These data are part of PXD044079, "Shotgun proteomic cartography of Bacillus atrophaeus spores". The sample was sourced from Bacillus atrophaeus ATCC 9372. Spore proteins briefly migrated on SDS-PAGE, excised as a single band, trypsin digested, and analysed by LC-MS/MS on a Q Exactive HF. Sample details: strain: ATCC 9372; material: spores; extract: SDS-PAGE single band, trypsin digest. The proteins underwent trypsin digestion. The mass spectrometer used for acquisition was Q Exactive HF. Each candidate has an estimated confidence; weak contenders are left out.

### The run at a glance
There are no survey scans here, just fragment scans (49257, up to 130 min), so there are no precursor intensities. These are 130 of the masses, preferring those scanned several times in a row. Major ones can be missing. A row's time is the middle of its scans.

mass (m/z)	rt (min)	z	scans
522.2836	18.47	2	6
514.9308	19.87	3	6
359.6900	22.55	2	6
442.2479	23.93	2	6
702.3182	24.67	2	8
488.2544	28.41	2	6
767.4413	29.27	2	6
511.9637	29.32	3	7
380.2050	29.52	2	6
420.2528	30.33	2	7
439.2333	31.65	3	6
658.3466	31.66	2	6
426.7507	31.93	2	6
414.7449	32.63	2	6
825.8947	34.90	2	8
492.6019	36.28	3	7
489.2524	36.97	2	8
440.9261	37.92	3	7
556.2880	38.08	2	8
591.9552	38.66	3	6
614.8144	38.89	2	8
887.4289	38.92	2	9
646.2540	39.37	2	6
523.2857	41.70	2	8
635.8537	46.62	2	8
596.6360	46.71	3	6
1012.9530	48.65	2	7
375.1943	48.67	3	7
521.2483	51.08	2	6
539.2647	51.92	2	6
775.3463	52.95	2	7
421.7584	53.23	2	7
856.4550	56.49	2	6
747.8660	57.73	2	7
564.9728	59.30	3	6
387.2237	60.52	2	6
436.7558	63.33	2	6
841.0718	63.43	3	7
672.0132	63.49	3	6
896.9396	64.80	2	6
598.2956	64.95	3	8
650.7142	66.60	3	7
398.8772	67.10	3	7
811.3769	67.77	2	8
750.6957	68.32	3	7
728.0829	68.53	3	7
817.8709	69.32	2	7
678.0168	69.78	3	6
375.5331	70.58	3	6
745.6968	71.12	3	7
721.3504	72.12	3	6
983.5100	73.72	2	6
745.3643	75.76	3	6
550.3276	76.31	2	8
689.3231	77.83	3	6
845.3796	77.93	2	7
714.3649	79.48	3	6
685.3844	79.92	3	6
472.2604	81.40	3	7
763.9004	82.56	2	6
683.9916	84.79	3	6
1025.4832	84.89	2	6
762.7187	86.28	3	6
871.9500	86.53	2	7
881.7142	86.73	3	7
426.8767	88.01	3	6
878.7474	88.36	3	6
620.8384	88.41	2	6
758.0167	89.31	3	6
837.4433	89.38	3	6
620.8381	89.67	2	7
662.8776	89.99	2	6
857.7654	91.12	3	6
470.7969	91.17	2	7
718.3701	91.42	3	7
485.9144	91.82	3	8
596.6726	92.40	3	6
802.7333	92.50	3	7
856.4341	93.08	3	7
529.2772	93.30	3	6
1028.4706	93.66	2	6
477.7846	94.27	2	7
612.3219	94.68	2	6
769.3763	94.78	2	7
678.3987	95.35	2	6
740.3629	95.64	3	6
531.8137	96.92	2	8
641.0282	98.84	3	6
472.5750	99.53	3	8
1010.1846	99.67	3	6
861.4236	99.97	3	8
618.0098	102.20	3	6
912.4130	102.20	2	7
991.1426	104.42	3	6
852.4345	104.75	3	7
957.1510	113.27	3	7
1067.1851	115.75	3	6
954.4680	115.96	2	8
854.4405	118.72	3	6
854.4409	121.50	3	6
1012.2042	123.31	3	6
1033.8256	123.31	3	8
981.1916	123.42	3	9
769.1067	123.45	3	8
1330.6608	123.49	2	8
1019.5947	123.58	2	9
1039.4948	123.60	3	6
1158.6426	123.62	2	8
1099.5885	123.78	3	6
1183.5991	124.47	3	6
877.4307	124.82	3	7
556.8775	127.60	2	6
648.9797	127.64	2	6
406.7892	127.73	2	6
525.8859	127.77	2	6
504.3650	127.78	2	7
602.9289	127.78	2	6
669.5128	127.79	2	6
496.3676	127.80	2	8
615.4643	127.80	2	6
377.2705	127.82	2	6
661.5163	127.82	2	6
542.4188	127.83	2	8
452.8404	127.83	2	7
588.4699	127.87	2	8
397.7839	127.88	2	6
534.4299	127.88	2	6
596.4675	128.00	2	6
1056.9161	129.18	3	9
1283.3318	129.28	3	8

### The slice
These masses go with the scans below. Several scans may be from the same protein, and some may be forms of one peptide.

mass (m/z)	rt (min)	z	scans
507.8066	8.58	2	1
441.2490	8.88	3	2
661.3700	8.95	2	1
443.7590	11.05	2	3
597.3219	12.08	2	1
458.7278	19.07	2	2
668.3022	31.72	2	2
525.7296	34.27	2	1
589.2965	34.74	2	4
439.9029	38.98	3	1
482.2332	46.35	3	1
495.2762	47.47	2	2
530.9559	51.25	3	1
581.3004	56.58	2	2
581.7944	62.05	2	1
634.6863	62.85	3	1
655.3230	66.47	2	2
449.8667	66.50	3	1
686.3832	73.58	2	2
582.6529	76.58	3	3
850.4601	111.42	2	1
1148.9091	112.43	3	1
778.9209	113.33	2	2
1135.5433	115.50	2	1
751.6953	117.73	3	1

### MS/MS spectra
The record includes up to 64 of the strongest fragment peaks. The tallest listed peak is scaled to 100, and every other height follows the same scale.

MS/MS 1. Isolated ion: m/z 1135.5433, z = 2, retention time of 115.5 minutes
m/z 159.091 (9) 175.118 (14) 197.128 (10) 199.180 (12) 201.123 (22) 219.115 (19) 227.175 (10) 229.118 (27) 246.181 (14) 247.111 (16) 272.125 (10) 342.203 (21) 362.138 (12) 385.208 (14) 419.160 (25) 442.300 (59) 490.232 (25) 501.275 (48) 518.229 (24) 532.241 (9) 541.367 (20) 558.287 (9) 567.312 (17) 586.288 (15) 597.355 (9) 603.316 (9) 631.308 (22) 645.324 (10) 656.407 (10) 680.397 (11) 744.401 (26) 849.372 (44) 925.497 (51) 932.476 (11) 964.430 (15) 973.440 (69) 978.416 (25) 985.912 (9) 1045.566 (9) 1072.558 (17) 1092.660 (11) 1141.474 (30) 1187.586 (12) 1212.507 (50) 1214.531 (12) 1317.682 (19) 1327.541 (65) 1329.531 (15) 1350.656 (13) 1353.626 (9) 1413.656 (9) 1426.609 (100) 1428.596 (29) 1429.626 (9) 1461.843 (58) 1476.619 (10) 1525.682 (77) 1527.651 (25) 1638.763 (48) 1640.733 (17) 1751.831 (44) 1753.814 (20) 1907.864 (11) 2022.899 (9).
Candidate sequences:
- M[Oxidation]VDGVLLVVDAYEGC[Carbamidomethyl]MPQTR as its M+1 isotope (very strong, 99%)
Interpreted peaks: y12 (1426.609); y13 (1525.682); y11 (1327.541); y10 (1212.507); y4 (501.275); y14 (1638.763); y7 (849.372); y15 (1751.831); y9 (1141.474); b7 (744.401); y8 (978.416); b4 (419.160); a5 (490.232); b5 (518.229); b6 (631.308); a2 (219.115); b6-CH4SO (567.312); b2 (247.111); internal-DGVL (385.208); y1 (175.118); internal-LL-CO (199.180); b3 (362.138); b7-CH4SO (680.397); internal-VDG (272.125); internal-LL (227.175); a6 (603.316)

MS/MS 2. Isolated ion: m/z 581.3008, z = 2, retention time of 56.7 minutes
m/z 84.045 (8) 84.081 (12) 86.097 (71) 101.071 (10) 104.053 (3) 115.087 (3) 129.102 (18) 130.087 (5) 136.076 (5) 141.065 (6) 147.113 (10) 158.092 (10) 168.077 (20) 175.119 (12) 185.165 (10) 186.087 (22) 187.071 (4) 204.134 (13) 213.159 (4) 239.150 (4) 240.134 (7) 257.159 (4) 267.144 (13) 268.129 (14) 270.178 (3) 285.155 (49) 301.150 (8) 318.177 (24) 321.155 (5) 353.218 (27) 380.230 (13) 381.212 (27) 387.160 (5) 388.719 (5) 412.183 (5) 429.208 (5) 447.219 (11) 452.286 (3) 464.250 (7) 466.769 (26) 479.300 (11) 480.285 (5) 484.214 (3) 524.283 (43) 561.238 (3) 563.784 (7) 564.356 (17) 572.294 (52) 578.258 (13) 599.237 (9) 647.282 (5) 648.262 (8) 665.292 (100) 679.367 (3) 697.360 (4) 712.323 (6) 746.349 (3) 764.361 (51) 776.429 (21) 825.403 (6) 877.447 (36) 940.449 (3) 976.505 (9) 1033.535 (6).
Candidate sequences:
- QGVLVSMENGK (very strong, 99%)
Interpreted peaks: y6 (665.292); L/I immonium (86.097); parent-H2O++ (572.294); y7 (764.361); b3 (285.155); y8 (877.447); b4-NH3 (381.212); y3 (318.177); b2 (186.087); b2-H2O (168.077); y1-H2O (129.102); b3-NH3 (268.129); y2 (204.134); b3-H2O (267.144); y5 (578.258); b4-H2O (380.230); K-NH3 immonium (84.081); y4 (447.219); b5-H2O (479.300); internal-VL-CO (185.165); a2 (158.092); y1 (147.113); a1 (101.071); y9 (976.505); E-H2O immonium (84.045); y3-NH3 (301.150); y6-NH3 (648.262); y10 (1033.535); y6-H2O (647.282); b5-NH3 (480.285); y1-NH3 (130.087); y4-H2O (429.208); a3 (257.159); internal-VL (213.159); y7-H2O (746.349); y5-NH3 (561.238); b9-H2O (940.449); M immonium (104.053)

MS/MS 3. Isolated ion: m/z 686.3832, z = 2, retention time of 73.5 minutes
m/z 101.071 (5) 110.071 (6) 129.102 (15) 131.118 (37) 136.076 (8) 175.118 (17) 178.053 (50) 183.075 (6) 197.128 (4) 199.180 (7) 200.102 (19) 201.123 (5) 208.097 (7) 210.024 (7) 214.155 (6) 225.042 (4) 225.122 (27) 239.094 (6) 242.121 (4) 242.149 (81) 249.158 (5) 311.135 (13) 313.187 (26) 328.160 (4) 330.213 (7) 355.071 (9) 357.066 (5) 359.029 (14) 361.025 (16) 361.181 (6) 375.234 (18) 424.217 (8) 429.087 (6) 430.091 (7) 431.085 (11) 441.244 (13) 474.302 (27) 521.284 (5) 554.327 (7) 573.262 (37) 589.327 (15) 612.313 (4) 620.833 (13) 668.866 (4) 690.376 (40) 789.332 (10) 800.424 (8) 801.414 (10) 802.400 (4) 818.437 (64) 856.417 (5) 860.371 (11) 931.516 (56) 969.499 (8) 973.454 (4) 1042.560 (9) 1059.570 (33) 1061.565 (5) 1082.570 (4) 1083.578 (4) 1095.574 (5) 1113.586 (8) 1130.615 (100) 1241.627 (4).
Candidate sequences:
- LQAQLQTDVSLR (very strong, 99%)
Interpreted peaks: y10 (1130.615); b2 (242.149); y7 (818.437); y8 (931.516); y6 (690.376); y9 (1059.570); b2-NH3 (225.122); y4 (474.302); b3 (313.187); internal-QA (200.102); y3 (375.234); y1 (175.118); y5 (589.327); y11-H2O++ (620.833); b4 (441.244); y7-NH3 (801.414); y7-H2O (800.424); b4-NH3 (424.217); y10-NH3 (1113.586); b5 (554.327); a2 (214.155); internal-SL (201.123); y9-H2O++ (521.284); Q immonium (101.071); internal-QAQ (328.160)
Another precursor seems to contribute: LGKEQNADILIATDPDADR (3+, m/z 685.68): y3 (361.181); y5 (573.262); y7 (789.332); b8 (856.417); y8 (860.371); b9 (969.499); y9 (973.454)

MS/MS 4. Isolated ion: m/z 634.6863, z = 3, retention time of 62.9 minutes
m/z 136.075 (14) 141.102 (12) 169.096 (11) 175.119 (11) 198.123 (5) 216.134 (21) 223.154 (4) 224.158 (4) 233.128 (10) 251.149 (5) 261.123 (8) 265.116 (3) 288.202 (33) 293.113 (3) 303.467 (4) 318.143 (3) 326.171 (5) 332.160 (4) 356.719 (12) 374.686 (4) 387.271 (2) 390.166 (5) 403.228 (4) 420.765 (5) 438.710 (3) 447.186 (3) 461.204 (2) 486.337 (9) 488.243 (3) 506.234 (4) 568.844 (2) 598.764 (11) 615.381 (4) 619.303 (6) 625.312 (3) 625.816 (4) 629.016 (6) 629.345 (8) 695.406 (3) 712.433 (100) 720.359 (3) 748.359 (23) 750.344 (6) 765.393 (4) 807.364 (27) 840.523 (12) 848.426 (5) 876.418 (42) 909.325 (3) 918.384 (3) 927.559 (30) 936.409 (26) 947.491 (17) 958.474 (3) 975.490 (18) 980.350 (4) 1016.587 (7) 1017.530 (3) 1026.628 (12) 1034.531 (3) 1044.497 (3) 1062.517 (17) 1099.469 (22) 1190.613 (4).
Candidate sequences:
- REGYELQVSKPEVIVR (very strong, 99%)
Interpreted peaks: y6 (712.433); b7 (876.418); y8 (927.559); b6 (748.359); internal-SK (216.134); b8 (975.490); b9 (1062.517); a8 (947.491); Y immonium (136.075); y7 (840.523); y9 (1026.628); y6++ (356.719); y1 (175.119); y4 (486.337); parent-NH3+++ (629.016); internal-SK-H2O (198.123); internal-PEV (326.171); y7++ (420.765); a7 (848.426); b10 (1190.613); y5 (615.381); b4 (506.234); b6++ (374.686); internal-YE-CO (265.116); b9-H2O (1044.497); b7++ (438.710); y6-NH3 (695.406); b5++ (318.143); internal-YE (293.113); b8++ (488.243); y10-H2O++ (568.844); y3 (387.271)
Another precursor seems to contribute: APYEGMTDDIR (2+, m/z 634.28): b2 (169.096); y2 (288.202); b3 (332.160); y3 (403.228); b4 (461.204); y5 (619.303); y6 (750.344); y7 (807.364); y8 (936.409); y9 (1099.469)

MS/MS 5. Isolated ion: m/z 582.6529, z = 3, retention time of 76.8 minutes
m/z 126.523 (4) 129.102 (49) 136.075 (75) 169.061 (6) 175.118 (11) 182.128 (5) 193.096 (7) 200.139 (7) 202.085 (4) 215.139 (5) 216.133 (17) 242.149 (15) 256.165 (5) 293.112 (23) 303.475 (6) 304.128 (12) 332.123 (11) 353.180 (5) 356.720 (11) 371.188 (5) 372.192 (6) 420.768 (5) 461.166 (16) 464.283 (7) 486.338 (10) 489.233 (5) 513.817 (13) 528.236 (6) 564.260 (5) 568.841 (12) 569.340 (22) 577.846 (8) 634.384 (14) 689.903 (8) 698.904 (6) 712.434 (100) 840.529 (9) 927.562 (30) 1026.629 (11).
Against scan 4, the neutral mass is about 156.10 Da lighter. Shared peaks include that scan's y1, y4, y6, y6++, y7, y7++, y8 and y9.
Candidate sequences:
- EGYELQVSKPEVIVR (very strong, 99%)
Interpreted peaks: y6 (712.434); Y immonium (136.075); y8 (927.562); internal-YE (293.112); internal-SK (216.133); b4-H2O (461.166); internal-LQ (242.149); y11++ (634.384); y9++ (513.817); y10-H2O++ (568.841); b3-H2O (332.123); y9 (1026.629); y1 (175.118); y6++ (356.720); y4 (486.338); y7 (840.529); y10++ (577.846); y12-H2O++ (689.903); y8++ (464.283); y12++ (698.904); b2-H2O (169.061); internal-ELQ-H2O (353.180); y7++ (420.768); internal-ELQ (371.188)

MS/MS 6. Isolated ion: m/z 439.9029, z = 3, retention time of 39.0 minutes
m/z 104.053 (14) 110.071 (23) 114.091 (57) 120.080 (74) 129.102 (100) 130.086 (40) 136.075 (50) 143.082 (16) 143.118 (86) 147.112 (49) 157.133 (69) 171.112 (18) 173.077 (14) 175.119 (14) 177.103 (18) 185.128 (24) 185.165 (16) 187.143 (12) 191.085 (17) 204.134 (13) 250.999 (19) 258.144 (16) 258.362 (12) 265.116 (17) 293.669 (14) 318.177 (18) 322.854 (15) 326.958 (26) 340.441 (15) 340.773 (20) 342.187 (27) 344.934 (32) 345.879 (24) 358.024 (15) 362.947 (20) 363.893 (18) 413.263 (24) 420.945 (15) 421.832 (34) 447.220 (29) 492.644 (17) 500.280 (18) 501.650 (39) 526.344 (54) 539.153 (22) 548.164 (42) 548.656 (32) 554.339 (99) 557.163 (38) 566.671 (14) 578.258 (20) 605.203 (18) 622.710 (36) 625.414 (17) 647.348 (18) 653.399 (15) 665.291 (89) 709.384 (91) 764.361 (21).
Compared with scan 2, this peptide measures about 156.10 Da heavier. The peaks in common include that scan's y1, y2, y3, y4, y5, y6 and y7. Shifted by that mass: scan 2's b2 to 342.187 (b3 here).
Candidate sequences:
- RQGVLVSMENGK (very strong, 99%)
Interpreted peaks: y1-H2O (129.102); b5 (554.339); y6 (665.291); a5 (526.344); y1 (147.112); y1-NH3 (130.086); y4 (447.220); b3 (342.187); y7 (764.361); y5 (578.258); y3 (318.177); M immonium (104.053); y2 (204.134)

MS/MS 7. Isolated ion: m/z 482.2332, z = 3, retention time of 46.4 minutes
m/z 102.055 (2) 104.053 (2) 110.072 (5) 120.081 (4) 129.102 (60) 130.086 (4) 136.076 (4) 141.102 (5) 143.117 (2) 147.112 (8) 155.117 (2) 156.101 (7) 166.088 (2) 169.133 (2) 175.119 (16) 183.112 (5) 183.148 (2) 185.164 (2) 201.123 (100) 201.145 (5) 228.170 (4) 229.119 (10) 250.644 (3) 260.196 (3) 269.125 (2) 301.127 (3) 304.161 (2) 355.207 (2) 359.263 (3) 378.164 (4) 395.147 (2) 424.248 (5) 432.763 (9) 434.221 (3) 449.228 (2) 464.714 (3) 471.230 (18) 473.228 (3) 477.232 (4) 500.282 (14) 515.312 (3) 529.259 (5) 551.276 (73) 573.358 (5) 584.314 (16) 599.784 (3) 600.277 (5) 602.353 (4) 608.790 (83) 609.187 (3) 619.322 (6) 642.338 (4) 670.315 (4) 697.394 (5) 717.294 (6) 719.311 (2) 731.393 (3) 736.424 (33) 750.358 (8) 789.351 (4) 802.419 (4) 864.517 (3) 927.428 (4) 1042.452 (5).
Candidate sequences:
- DIDGVRC[Carbamidomethyl]EPVER (very strong, 99%)
Interpreted peaks: a2 (201.123); y10++ (608.790); y9++ (551.276); y1 (175.119); y4 (500.282); b2 (229.119); y10-NH3++ (600.277); b9 (1042.452); y6 (789.351); y7-NH3++ (464.714); y10-H2O++ (599.784); y4++ (250.644); y7++ (473.228); y2 (304.161); E immonium (102.055)
Another precursor seems to contribute: VKYVDVIK (2+, m/z 482.30): y1 (147.112); b2 (228.170); y2 (260.196); y3 (359.263); y5 (573.358); y6 (736.424); y7 (864.517)

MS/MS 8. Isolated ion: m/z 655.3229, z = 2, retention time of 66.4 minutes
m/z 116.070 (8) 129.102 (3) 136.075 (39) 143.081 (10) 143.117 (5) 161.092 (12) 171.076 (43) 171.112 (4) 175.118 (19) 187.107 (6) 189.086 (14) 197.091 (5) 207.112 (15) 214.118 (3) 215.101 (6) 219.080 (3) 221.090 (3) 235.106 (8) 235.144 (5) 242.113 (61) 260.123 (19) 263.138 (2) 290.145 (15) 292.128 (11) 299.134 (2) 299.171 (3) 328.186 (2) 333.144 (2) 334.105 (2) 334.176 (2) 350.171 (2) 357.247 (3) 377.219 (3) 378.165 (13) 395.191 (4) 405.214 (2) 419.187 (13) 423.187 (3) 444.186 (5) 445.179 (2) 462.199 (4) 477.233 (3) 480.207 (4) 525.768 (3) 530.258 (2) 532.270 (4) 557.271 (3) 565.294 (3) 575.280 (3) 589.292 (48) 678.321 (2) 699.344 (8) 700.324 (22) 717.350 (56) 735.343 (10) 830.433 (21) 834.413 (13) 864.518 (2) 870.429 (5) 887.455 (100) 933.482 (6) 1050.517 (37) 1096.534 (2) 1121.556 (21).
Candidate sequences:
- STAYGIQGIEDR (very strong, 99%)
Interpreted peaks: y8 (887.455); b3-H2O (242.113); y6 (717.350); y5 (589.292); b2-H2O (171.076); Y immonium (136.075); y9 (1050.517); y6-NH3 (700.324); y10 (1121.556); y7 (830.433); y1 (175.118); b3 (260.123); internal-AY-CO (207.112); y2 (290.145); b2 (189.086); y3 (419.187); a2 (161.092); internal-AYG (292.128); y6-H2O (699.344); internal-AY (235.106); internal-GI-CO (143.117); y8-NH3 (870.429); b5 (480.207); y4 (532.270); b5-H2O (462.199); a4 (395.191); internal-GI (171.112); b6-H2O (575.280); internal-GIQ (299.171); y9++ (525.768); b4 (423.187); internal-YG (221.090); internal-AYGI (405.214); y6-H2O++ (350.171); internal-YGI (334.176)
Another precursor seems to contribute: DVYVVGC[Carbamidomethyl]TNVGK (2+, m/z 655.82): b2 (215.101); b3 (378.165); b4 (477.233); y6 (678.321); y7 (735.343); y8 (834.413); y9 (933.482); y10 (1096.534)

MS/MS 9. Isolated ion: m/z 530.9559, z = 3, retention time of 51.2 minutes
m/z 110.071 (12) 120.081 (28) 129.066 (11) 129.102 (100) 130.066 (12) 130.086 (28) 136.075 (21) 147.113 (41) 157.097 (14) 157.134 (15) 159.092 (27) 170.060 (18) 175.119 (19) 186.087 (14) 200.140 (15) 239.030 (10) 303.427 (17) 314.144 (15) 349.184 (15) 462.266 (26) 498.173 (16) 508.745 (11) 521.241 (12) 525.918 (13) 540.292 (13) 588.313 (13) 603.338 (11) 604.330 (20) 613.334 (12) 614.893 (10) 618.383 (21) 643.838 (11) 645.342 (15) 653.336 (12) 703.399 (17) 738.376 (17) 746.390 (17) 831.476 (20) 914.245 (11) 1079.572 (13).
Candidate sequences:
- VGQQVSLM[Oxidation]KLDGTAK (strong, 90%)
Interpreted peaks: a2 (129.102); y1 (147.113); y1-NH3 (130.086); y6 (604.330); y14++ (746.390); y12-NH3++ (645.342); internal-GQQ (314.144); y2-H2O (200.140); b2 (157.097); y10++ (540.292); y10 (1079.572)

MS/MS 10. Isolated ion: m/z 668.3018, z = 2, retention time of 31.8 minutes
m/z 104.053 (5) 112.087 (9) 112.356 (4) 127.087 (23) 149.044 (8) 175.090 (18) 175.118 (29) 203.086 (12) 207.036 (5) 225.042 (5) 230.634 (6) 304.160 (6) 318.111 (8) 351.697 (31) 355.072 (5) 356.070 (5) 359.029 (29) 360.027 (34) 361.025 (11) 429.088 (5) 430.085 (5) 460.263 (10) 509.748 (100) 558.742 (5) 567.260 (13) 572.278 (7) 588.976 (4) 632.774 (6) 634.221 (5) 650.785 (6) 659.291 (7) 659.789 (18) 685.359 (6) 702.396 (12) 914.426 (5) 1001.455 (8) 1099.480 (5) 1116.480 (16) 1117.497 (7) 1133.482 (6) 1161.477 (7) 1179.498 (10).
Candidate sequences:
- AMDSNDLERER (very strong, 99%)
Interpreted peaks: y8++ (509.748); y5++ (351.697); y1 (175.118); parent-NH3++ (659.789); a2 (175.090); y9-NH3 (1116.480); y9++ (567.260); y5 (702.396); b2 (203.086); y3 (460.263); R-NH3 immonium (112.087); b3 (318.111); y8-NH3 (1001.455); parent-H2O++ (659.291); y4-NH3 (572.278); b10 (1161.477); a10 (1133.482); y2 (304.160); y5-NH3 (685.359); y10++ (632.774); M immonium (104.053); y9-NH3++ (558.742); y7-NH3 (914.426); b6 (634.221)

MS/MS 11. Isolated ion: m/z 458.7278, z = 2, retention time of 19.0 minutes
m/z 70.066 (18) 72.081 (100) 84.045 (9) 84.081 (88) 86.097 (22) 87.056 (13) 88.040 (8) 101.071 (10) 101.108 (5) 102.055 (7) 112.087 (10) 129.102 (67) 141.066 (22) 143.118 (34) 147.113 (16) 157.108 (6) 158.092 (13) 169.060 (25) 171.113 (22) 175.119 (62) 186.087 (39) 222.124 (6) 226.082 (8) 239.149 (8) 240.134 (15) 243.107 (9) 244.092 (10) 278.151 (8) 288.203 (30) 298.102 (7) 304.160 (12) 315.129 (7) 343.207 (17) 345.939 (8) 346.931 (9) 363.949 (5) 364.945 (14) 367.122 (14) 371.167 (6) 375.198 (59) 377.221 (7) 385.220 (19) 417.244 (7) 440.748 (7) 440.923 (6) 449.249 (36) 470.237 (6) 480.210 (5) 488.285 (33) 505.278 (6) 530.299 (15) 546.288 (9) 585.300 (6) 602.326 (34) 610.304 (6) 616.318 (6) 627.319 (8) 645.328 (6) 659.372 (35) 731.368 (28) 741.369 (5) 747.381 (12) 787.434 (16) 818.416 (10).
Candidate sequences:
- ANENIAER (very strong, 99%)
Interpreted peaks: y1 (175.119); y3 (375.198); b2 (186.087); y5 (602.326); y4 (488.285); y6 (731.368); b2-NH3 (169.060); L/I immonium (86.097); a2 (158.092); N immonium (87.056); y2 (304.160); R-NH3 immonium (112.087); E-H2O immonium (84.045); b3-NH3 (298.102); E immonium (102.055); b3 (315.129); y1-H2O (157.108); y5-NH3 (585.300)

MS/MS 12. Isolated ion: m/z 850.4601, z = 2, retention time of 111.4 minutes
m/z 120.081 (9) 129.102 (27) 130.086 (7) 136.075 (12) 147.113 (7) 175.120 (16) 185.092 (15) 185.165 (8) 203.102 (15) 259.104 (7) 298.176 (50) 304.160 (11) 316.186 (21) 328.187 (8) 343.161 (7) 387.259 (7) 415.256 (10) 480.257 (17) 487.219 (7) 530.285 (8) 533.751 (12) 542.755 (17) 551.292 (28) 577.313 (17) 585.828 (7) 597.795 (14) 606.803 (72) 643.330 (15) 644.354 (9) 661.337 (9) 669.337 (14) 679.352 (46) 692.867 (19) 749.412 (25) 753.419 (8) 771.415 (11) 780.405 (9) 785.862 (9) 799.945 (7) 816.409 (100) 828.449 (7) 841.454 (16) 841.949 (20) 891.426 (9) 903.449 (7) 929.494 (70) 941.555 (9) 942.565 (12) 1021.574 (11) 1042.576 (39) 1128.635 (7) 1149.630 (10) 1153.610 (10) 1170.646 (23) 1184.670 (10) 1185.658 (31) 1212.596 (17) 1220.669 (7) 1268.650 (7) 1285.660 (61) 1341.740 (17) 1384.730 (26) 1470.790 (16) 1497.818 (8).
Candidate sequences:
- TTLVDQLLHQAGTFR (very strong, 99%)
Interpreted peaks: y7 (816.409); y8 (929.494); y11 (1285.660); b3-H2O (298.176); y6 (679.352); y9 (1042.576); y5 (551.292); y12 (1384.730); y13++ (749.412); y10 (1170.646); b3 (316.186); parent-NH3++ (841.949); y12++ (692.867); y10-NH3++ (577.313); y4 (480.257); parent-H2O++ (841.454); y1 (175.120); b2 (203.102); b2-H2O (185.092); y11++ (643.330); b9 (1021.574); b7 (771.415); y10-NH3 (1153.610); b10 (1149.630); b4 (415.256); F immonium (120.081); y6-H2O (661.337); b7-H2O (753.419); internal-LVD (328.187); y13 (1497.818); b5 (530.285); y14++ (799.945); y10++ (585.828); a4 (387.259); b11 (1220.669); y11-NH3 (1268.650); internal-VDQ (343.161)

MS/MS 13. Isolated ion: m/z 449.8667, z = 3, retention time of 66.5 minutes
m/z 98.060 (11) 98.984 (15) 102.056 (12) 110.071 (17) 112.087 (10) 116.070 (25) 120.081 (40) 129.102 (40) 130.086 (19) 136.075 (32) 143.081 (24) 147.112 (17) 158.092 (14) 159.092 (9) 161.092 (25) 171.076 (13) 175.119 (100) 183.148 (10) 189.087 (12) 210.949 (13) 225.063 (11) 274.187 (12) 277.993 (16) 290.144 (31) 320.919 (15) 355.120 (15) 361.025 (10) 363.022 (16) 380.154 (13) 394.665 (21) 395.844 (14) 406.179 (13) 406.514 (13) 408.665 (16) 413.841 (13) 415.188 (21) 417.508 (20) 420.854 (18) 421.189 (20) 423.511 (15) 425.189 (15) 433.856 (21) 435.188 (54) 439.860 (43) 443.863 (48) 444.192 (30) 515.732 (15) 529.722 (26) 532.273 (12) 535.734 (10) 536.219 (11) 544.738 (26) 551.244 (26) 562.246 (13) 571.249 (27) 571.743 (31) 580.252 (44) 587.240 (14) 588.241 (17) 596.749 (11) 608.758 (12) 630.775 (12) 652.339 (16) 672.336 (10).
Candidate sequences: none found

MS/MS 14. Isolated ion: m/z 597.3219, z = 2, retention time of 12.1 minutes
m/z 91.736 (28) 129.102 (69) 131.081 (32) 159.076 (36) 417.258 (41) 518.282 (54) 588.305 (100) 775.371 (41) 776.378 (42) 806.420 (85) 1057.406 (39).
Candidate sequences:
- SATKDQTTTIK (weak, 60%)
Interpreted peaks: parent-H2O++ (588.305); y7 (806.420); y1-H2O (129.102); y9++ (518.282); b2 (159.076); a2 (131.081)

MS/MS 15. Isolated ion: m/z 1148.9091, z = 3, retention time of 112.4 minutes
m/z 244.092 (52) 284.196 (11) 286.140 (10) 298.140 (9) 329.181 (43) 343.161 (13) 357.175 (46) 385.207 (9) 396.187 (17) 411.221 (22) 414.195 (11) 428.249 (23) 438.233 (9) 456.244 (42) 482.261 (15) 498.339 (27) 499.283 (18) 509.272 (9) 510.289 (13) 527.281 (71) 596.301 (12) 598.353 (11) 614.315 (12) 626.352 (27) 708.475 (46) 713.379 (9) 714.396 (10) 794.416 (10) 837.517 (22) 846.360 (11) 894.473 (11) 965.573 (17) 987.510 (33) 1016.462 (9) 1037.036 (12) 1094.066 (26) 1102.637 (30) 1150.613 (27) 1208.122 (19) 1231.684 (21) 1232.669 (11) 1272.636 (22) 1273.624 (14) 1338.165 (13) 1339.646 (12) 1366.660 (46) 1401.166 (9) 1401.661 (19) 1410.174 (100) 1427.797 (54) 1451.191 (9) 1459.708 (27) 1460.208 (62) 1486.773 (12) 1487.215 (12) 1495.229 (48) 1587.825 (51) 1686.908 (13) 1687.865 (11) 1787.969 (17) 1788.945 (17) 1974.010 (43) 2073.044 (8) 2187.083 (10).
Candidate sequences:
- AGDLVAVSGMEDINVGETVC[Carbamidomethyl]PVEHQEPLPILR (very strong, 99%)
Interpreted peaks: y25++ (1410.174); b6 (527.281); y26++ 13C (1460.208); y12 (1427.797); b3 (244.092); y13 (1587.825); y27++ (1495.229); y6 (708.475); y24++ (1366.660); b4 (357.175); a4 (329.181); y17 (1974.010); b5 (456.244); y17++ (987.510); y9 (1102.637); y4 (498.339); y26++ (1459.708); b7 (626.352); y20++ (1150.613); y19++ (1094.066); a5 (428.249); y7 (837.517); y22++ (1272.636); y10 (1231.684); y25-NH3++ (1401.661); y21++ (1208.122); a6 (499.283); y8 (965.573); y15 (1787.969); internal-DIN (343.161); y23++ (1338.165); y14 (1686.908); y18++ (1037.036); internal-LVA (284.196); a7 (598.353); y15++ (894.473); y19 (2187.083); internal-GDL (286.140); y13++ (794.416); y12++ (714.396); b6-H2O (509.272); b5-H2O (438.233); y25-H2O++ (1401.166); b8 (713.379); y26-NH3++ (1451.191); internal-GDLV (385.207); y18 (2073.044)

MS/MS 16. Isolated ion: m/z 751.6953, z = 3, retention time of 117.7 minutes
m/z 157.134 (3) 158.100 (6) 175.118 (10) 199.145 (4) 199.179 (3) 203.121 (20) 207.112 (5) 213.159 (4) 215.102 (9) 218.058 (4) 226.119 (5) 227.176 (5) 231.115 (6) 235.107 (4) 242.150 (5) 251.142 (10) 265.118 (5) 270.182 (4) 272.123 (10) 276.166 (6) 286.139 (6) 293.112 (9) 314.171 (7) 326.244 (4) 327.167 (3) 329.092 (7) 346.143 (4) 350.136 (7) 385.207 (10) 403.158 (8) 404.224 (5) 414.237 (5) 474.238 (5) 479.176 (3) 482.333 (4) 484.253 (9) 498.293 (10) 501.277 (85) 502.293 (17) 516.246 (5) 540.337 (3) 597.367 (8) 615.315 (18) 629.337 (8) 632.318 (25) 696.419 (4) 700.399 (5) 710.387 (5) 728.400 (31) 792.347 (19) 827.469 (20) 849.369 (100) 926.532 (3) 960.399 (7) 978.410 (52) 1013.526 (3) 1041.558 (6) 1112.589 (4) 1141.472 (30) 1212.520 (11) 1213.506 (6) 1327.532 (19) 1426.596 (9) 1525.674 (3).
Candidate sequences:
- MVDGVLLVVDAYEGC[Carbamidomethyl]MPQTR (very strong, 98%)
Interpreted peaks: y7 (849.369); y4 (501.277); y8 (978.410); b7 (728.400); y9 (1141.472); y5 (632.318); a2 (203.121); b8 (827.469); y6 (792.347); y11 (1327.532); b6 (615.315); y10 (1212.520); internal-DGVL (385.207); internal-VDG (272.123); y4++ (251.142); y1 (175.118); internal-VD (215.102); y4-NH3 (484.253); internal-YE (293.112); y12 (1426.596); b4 (403.158); y8-H2O (960.399); internal-VVD (314.171); internal-DAY (350.136); internal-VDA (286.139); b2 (231.115); y2 (276.166); b10 (1041.558); internal-PQ (226.119); internal-YE-CO (265.118); b7-H2O (710.387); a7 (700.399); internal-AY-CO (207.112); internal-LL (227.176); y3 (404.224); internal-VLL (326.244); internal-GC[Carbamidomethyl] (218.058); b11 (1112.589); internal-AY (235.107); b3 (346.143); internal-GVL (270.182); internal-VL (213.159); internal-VV (199.145); y13 (1525.674); internal-DAYE (479.176); b9 (926.532); internal-PQT (327.167); internal-LL-CO (199.179)

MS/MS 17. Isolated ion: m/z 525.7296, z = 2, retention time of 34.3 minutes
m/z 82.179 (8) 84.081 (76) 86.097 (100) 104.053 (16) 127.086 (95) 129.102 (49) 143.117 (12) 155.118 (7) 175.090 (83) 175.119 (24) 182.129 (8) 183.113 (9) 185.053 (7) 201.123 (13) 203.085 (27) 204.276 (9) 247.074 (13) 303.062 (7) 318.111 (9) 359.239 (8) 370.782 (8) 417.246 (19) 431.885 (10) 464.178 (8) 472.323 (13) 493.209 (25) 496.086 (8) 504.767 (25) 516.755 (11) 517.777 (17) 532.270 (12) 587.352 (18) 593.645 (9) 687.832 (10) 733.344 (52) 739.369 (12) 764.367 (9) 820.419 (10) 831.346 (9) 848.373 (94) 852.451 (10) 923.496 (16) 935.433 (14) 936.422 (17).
Relative to scan 10, the neutral mass is about 285.14 Da lighter. Recurring here: scan 10's b2, b3 and y1. Moved by the same mass: that scan's y5 to 417.246 (y3 here).
Candidate sequences:
- AMDSNDLER (very strong, 99%)
Interpreted peaks: L/I immonium (86.097); y7 (848.373); a2 (175.090); y6 (733.344); b2 (203.085); y1 (175.119); y3 (417.246); M immonium (104.053); internal-MD (247.074); y4 (532.270); y7-NH3 (831.346); b3 (318.111)

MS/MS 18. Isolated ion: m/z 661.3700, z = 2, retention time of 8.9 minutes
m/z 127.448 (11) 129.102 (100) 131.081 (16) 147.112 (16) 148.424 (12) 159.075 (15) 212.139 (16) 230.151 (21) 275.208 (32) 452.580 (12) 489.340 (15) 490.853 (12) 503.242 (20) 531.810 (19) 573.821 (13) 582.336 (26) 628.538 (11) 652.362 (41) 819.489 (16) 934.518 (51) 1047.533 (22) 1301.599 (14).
Candidate sequences:
- SATKDQTTTIKK (very strong, 99%)
Interpreted peaks: y1-H2O (129.102); y8 (934.518); parent-H2O++ (652.362); y2 (275.208); y10++ (582.336); b10 (1047.533); internal-TK (230.151); b5 (503.242); y9++ (531.810); y7 (819.489); internal-TK-H2O (212.139); y1 (147.112); a2 (131.081); y4 (489.340); b2 (159.075); y10-NH3++ (573.821)

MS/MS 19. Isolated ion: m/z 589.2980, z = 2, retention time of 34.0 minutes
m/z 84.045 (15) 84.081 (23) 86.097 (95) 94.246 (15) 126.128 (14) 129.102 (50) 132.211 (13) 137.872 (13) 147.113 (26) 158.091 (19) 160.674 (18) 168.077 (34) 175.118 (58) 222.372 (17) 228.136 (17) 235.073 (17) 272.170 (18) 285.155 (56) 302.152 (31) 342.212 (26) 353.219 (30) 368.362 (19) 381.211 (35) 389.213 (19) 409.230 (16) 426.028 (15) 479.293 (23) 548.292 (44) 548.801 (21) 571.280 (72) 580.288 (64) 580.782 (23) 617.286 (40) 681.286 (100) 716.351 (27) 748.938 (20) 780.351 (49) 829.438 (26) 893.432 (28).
Compared with scan 2, this peptide measures about 15.99 Da heavier. Shared peaks include that scan's b3 and y1. Moved by the same mass: scan 2's y6 to 681.286, y7 to 780.351, y8 to 893.432.
Candidate sequences:
- QGVLVSM[Oxidation]ENGK (strong, 90%)
Interpreted peaks: y6 (681.286); L/I immonium (86.097); parent-H2O++ (580.288); b3 (285.155); y1-H2O (129.102); y7 (780.351); y6-CH4SO (617.286); b4-NH3 (381.211); b2-H2O (168.077); y8 (893.432); y7-CH4SO (716.351); y1 (147.113); y8-CH4SO (829.438); K-NH3 immonium (84.081); b5-H2O (479.293); parent-NH3++ (580.782); a2 (158.091); internal-SM[Oxidation] (235.073); E-H2O immonium (84.045)

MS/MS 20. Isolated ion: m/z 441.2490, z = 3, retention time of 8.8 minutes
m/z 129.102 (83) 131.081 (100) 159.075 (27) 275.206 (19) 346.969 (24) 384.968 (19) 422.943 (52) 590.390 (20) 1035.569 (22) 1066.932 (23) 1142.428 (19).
Candidate sequences:
- SATKDQTTTIKK (strong, 90%)
Interpreted peaks: a2 (131.081); y1-H2O (129.102); b2 (159.075); y5 (590.390); y2 (275.206)

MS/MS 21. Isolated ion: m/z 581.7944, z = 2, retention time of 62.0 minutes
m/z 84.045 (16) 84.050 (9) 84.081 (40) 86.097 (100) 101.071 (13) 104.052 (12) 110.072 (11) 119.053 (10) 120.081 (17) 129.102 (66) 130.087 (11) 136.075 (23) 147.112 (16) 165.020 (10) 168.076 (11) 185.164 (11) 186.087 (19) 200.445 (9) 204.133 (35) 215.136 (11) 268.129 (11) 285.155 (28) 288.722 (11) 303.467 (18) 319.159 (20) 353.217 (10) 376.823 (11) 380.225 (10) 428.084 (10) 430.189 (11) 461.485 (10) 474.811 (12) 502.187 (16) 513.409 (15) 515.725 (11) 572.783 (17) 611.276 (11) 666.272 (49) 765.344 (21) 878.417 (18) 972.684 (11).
Against scan 2, the neutral mass is about 0.99 Da heavier. Recurring here: scan 2's b2, b3, y1 and y2. Shifted by that mass: that scan's y3 to 319.159, y6 to 666.272, y7 to 765.344, y8 to 878.417.
Candidate sequences:
- QGVLVSMEN[Deamidated]GK (very strong, 99%)
Interpreted peaks: L/I immonium (86.097); y1-H2O (129.102); y6 (666.272); K-NH3 immonium (84.081); y2 (204.133); b3 (285.155); y7 (765.344); y3 (319.159); b2 (186.087); y8 (878.417); parent-H2O++ (572.783); y1 (147.112); E-H2O immonium (84.045); a1 (101.071); M immonium (104.052); b2-H2O (168.076); y4-H2O (430.189); b3-NH3 (268.129); y1-NH3 (130.087); b4-H2O (380.225)

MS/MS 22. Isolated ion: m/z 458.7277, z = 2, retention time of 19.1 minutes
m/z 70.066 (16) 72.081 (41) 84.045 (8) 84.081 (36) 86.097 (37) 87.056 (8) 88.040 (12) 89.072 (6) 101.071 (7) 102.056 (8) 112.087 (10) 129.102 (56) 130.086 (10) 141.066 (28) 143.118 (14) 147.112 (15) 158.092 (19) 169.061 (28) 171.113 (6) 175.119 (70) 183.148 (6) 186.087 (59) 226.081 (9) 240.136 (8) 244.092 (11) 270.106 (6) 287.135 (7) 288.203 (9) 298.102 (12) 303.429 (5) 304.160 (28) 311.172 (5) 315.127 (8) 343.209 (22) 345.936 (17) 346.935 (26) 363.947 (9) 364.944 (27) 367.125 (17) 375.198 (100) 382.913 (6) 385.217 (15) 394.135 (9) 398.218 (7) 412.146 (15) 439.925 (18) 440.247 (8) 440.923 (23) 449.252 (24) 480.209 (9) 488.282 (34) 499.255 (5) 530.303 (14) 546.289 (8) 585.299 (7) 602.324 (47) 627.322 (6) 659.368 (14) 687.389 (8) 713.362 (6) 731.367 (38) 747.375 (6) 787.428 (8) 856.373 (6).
Same precursor as scan 11 and at about the same time. Shared peaks include that scan's b2, b3, y1, y2, y3, y4, y5 and y6.
Candidate sequences:
- ANENIAER (very strong, 99%)
Interpreted peaks: y3 (375.198); y1 (175.119); b2 (186.087); y5 (602.324); y6 (731.367); L/I immonium (86.097); y4 (488.282); b2-NH3 (169.061); y2 (304.160); a2 (158.092); b4-NH3 (412.146); b3-NH3 (298.102); internal-NE (244.092); R-NH3 immonium (112.087); internal-NE-H2O (226.081); b3 (315.127); E immonium (102.056); N immonium (87.056); E-H2O immonium (84.045); y5-NH3 (585.299); a3 (287.135); y6-H2O (713.362)

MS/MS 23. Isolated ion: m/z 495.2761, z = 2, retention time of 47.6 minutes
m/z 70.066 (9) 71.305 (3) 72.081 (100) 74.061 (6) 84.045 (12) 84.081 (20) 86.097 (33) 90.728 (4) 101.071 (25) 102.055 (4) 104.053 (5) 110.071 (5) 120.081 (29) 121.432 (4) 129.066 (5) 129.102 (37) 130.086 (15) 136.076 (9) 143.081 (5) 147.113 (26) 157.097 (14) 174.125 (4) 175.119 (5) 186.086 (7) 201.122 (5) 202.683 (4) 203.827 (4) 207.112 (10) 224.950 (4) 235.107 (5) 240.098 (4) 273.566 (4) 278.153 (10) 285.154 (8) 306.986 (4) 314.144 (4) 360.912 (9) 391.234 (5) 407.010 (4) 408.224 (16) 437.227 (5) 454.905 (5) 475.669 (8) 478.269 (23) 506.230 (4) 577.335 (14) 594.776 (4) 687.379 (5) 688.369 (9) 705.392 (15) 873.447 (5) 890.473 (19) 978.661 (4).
Compared with scan 9, the neutral mass is about 601.31 Da lighter. Recurring here: scan 9's b2 and y1. Moved by the same mass: that scan's y10 to 478.269 (y4 here).
Candidate sequences:
- VGQQVSLMK (very strong, 99%)
Interpreted peaks: V immonium (72.081); a2 (129.102); L/I immonium (86.097); y1 (147.113); Q immonium (101.071); y4 (478.269); K-NH3 immonium (84.081); y8 (890.473); y7-H2O++ (408.224); y1-NH3 (130.086); y6 (705.392); b2 (157.097); y5 (577.335); Q-NH3 immonium (84.045); y2 (278.153); y6-NH3 (688.369); b3 (285.154); internal-GQ (186.086); y3 (391.234); y8-NH3++ (437.227); y6-H2O (687.379); y8-NH3 (873.447); M immonium (104.053); internal-SL (201.122); internal-GQQ (314.144)

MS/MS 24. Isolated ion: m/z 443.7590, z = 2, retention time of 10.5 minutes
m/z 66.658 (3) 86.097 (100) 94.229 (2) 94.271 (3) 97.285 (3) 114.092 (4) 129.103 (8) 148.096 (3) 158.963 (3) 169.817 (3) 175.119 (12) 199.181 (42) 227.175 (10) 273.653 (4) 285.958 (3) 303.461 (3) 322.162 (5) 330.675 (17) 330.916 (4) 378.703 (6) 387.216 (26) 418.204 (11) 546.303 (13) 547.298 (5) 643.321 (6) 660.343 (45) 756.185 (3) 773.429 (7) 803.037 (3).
Candidate sequences:
- ILNKNER (very strong, 99%)
Interpreted peaks: L/I immonium (86.097); y5 (660.343); a2 (199.181); y6++ (387.216); y5++ (330.675); y4 (546.303); y1 (175.119); y3 (418.204); b2 (227.175); y6 (773.429); y5-NH3 (643.321); y6-NH3++ (378.703); y5-NH3++ (322.162); y4++ (273.653)

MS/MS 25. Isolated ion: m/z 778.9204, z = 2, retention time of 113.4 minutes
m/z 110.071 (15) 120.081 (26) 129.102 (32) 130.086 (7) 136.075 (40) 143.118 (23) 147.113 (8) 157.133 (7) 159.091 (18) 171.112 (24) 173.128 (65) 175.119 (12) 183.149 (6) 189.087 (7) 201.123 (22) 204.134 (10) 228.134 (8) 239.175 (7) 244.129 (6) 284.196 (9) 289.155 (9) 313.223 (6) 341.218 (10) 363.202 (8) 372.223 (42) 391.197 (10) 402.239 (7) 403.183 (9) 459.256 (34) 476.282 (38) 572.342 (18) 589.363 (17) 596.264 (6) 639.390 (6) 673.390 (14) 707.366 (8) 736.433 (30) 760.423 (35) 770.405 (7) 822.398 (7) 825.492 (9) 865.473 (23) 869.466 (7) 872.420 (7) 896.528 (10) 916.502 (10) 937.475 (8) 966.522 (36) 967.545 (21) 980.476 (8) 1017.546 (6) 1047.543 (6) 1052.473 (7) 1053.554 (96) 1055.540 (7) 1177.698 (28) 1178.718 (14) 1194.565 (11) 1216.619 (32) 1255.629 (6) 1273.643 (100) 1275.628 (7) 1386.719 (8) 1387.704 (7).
Candidate sequences:
- GLIGYSTEFLSLTR (very strong, 99%)
Interpreted peaks: y11 (1273.643); y9 (1053.554); internal-LS-CO (173.128); y3-NH3 (372.223); Y immonium (136.075); y4 (476.282); y8 (966.522); y4-NH3 (459.256); y10 (1216.619); y6 (736.433); F immonium (120.081); b2 (171.112); y7 (865.473); a2 (143.118); internal-LS (201.123); y5-NH3 (572.342); y5 (589.363); y1 (175.119); b4 (341.218); b3 (284.196); y12 (1386.719); parent-NH3++ (770.405); internal-ST (189.087); a4 (313.223); y11-H2O (1255.629)

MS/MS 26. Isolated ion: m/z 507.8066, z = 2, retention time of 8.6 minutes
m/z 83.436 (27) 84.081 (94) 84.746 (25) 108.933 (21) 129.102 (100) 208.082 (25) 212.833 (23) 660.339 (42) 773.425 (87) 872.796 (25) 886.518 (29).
Candidate sequences:
- KILNKNER (strong, 90%)
Interpreted peaks: K-NH3 immonium (84.081); y6 (773.425); y5 (660.339); y7 (886.518)

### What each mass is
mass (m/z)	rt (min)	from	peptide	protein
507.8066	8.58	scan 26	KILNKNER	bipA
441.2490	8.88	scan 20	SATKDQTTTIKK	bipA
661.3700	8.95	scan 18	SATKDQTTTIKK	bipA
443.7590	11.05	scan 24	ILNKNER	bipA
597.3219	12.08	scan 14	SATKDQTTTIK (uncertain)	bipA, if the peptide is right
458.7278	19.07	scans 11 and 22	ANENIAER	bipA
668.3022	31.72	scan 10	AMDSNDLERER	bipA
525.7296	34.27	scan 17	AMDSNDLER	bipA
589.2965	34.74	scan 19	QGVLVSM[Oxidation]ENGK	bipA
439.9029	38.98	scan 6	RQGVLVSMENGK	bipA
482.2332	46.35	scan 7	DIDGVRC[Carbamidomethyl]EPVER	bipA
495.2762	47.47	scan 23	VGQQVSLMK	bipA
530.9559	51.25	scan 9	VGQQVSLM[Oxidation]KLDGTAK	bipA
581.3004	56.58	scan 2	QGVLVSMENGK	bipA
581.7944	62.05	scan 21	QGVLVSMEN[Deamidated]GK	bipA
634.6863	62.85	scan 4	REGYELQVSKPEVIVR	bipA
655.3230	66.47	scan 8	STAYGIQGIEDR	bipA
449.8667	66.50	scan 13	not assigned	-
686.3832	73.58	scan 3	LQAQLQTDVSLR	bipA
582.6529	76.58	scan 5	EGYELQVSKPEVIVR	bipA
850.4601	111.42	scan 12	TTLVDQLLHQAGTFR	bipA
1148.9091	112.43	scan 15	AGDLVAVSGMEDINVGETVC[Carbamidomethyl]PVEHQEPLPILR	bipA
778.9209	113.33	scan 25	GLIGYSTEFLSLTR	bipA
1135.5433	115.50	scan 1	M[Oxidation]VDGVLLVVDAYEGC[Carbamidomethyl]MPQTR as its M+1 isotope	bipA
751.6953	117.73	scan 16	MVDGVLLVVDAYEGC[Carbamidomethyl]MPQTR	bipA

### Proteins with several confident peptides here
- Scans 1, 2, 3, 4, 5, 6, 7, 8, 9, 10, 11, 12, 15, 16, 17, 18, 19, 20, 21, 22, 23, 24, 25 and 26: 19 peptides of Large ribosomal subunit assembly factor BipA (bipA, A0ABM5LW21). These scans cover residues 21-54, 93-112, 235-249, 272-303, 337-348, 377-404, 449-462, 486-509, 550-561 and 592-599 of its 612 residues. Scan 14 may belong here too.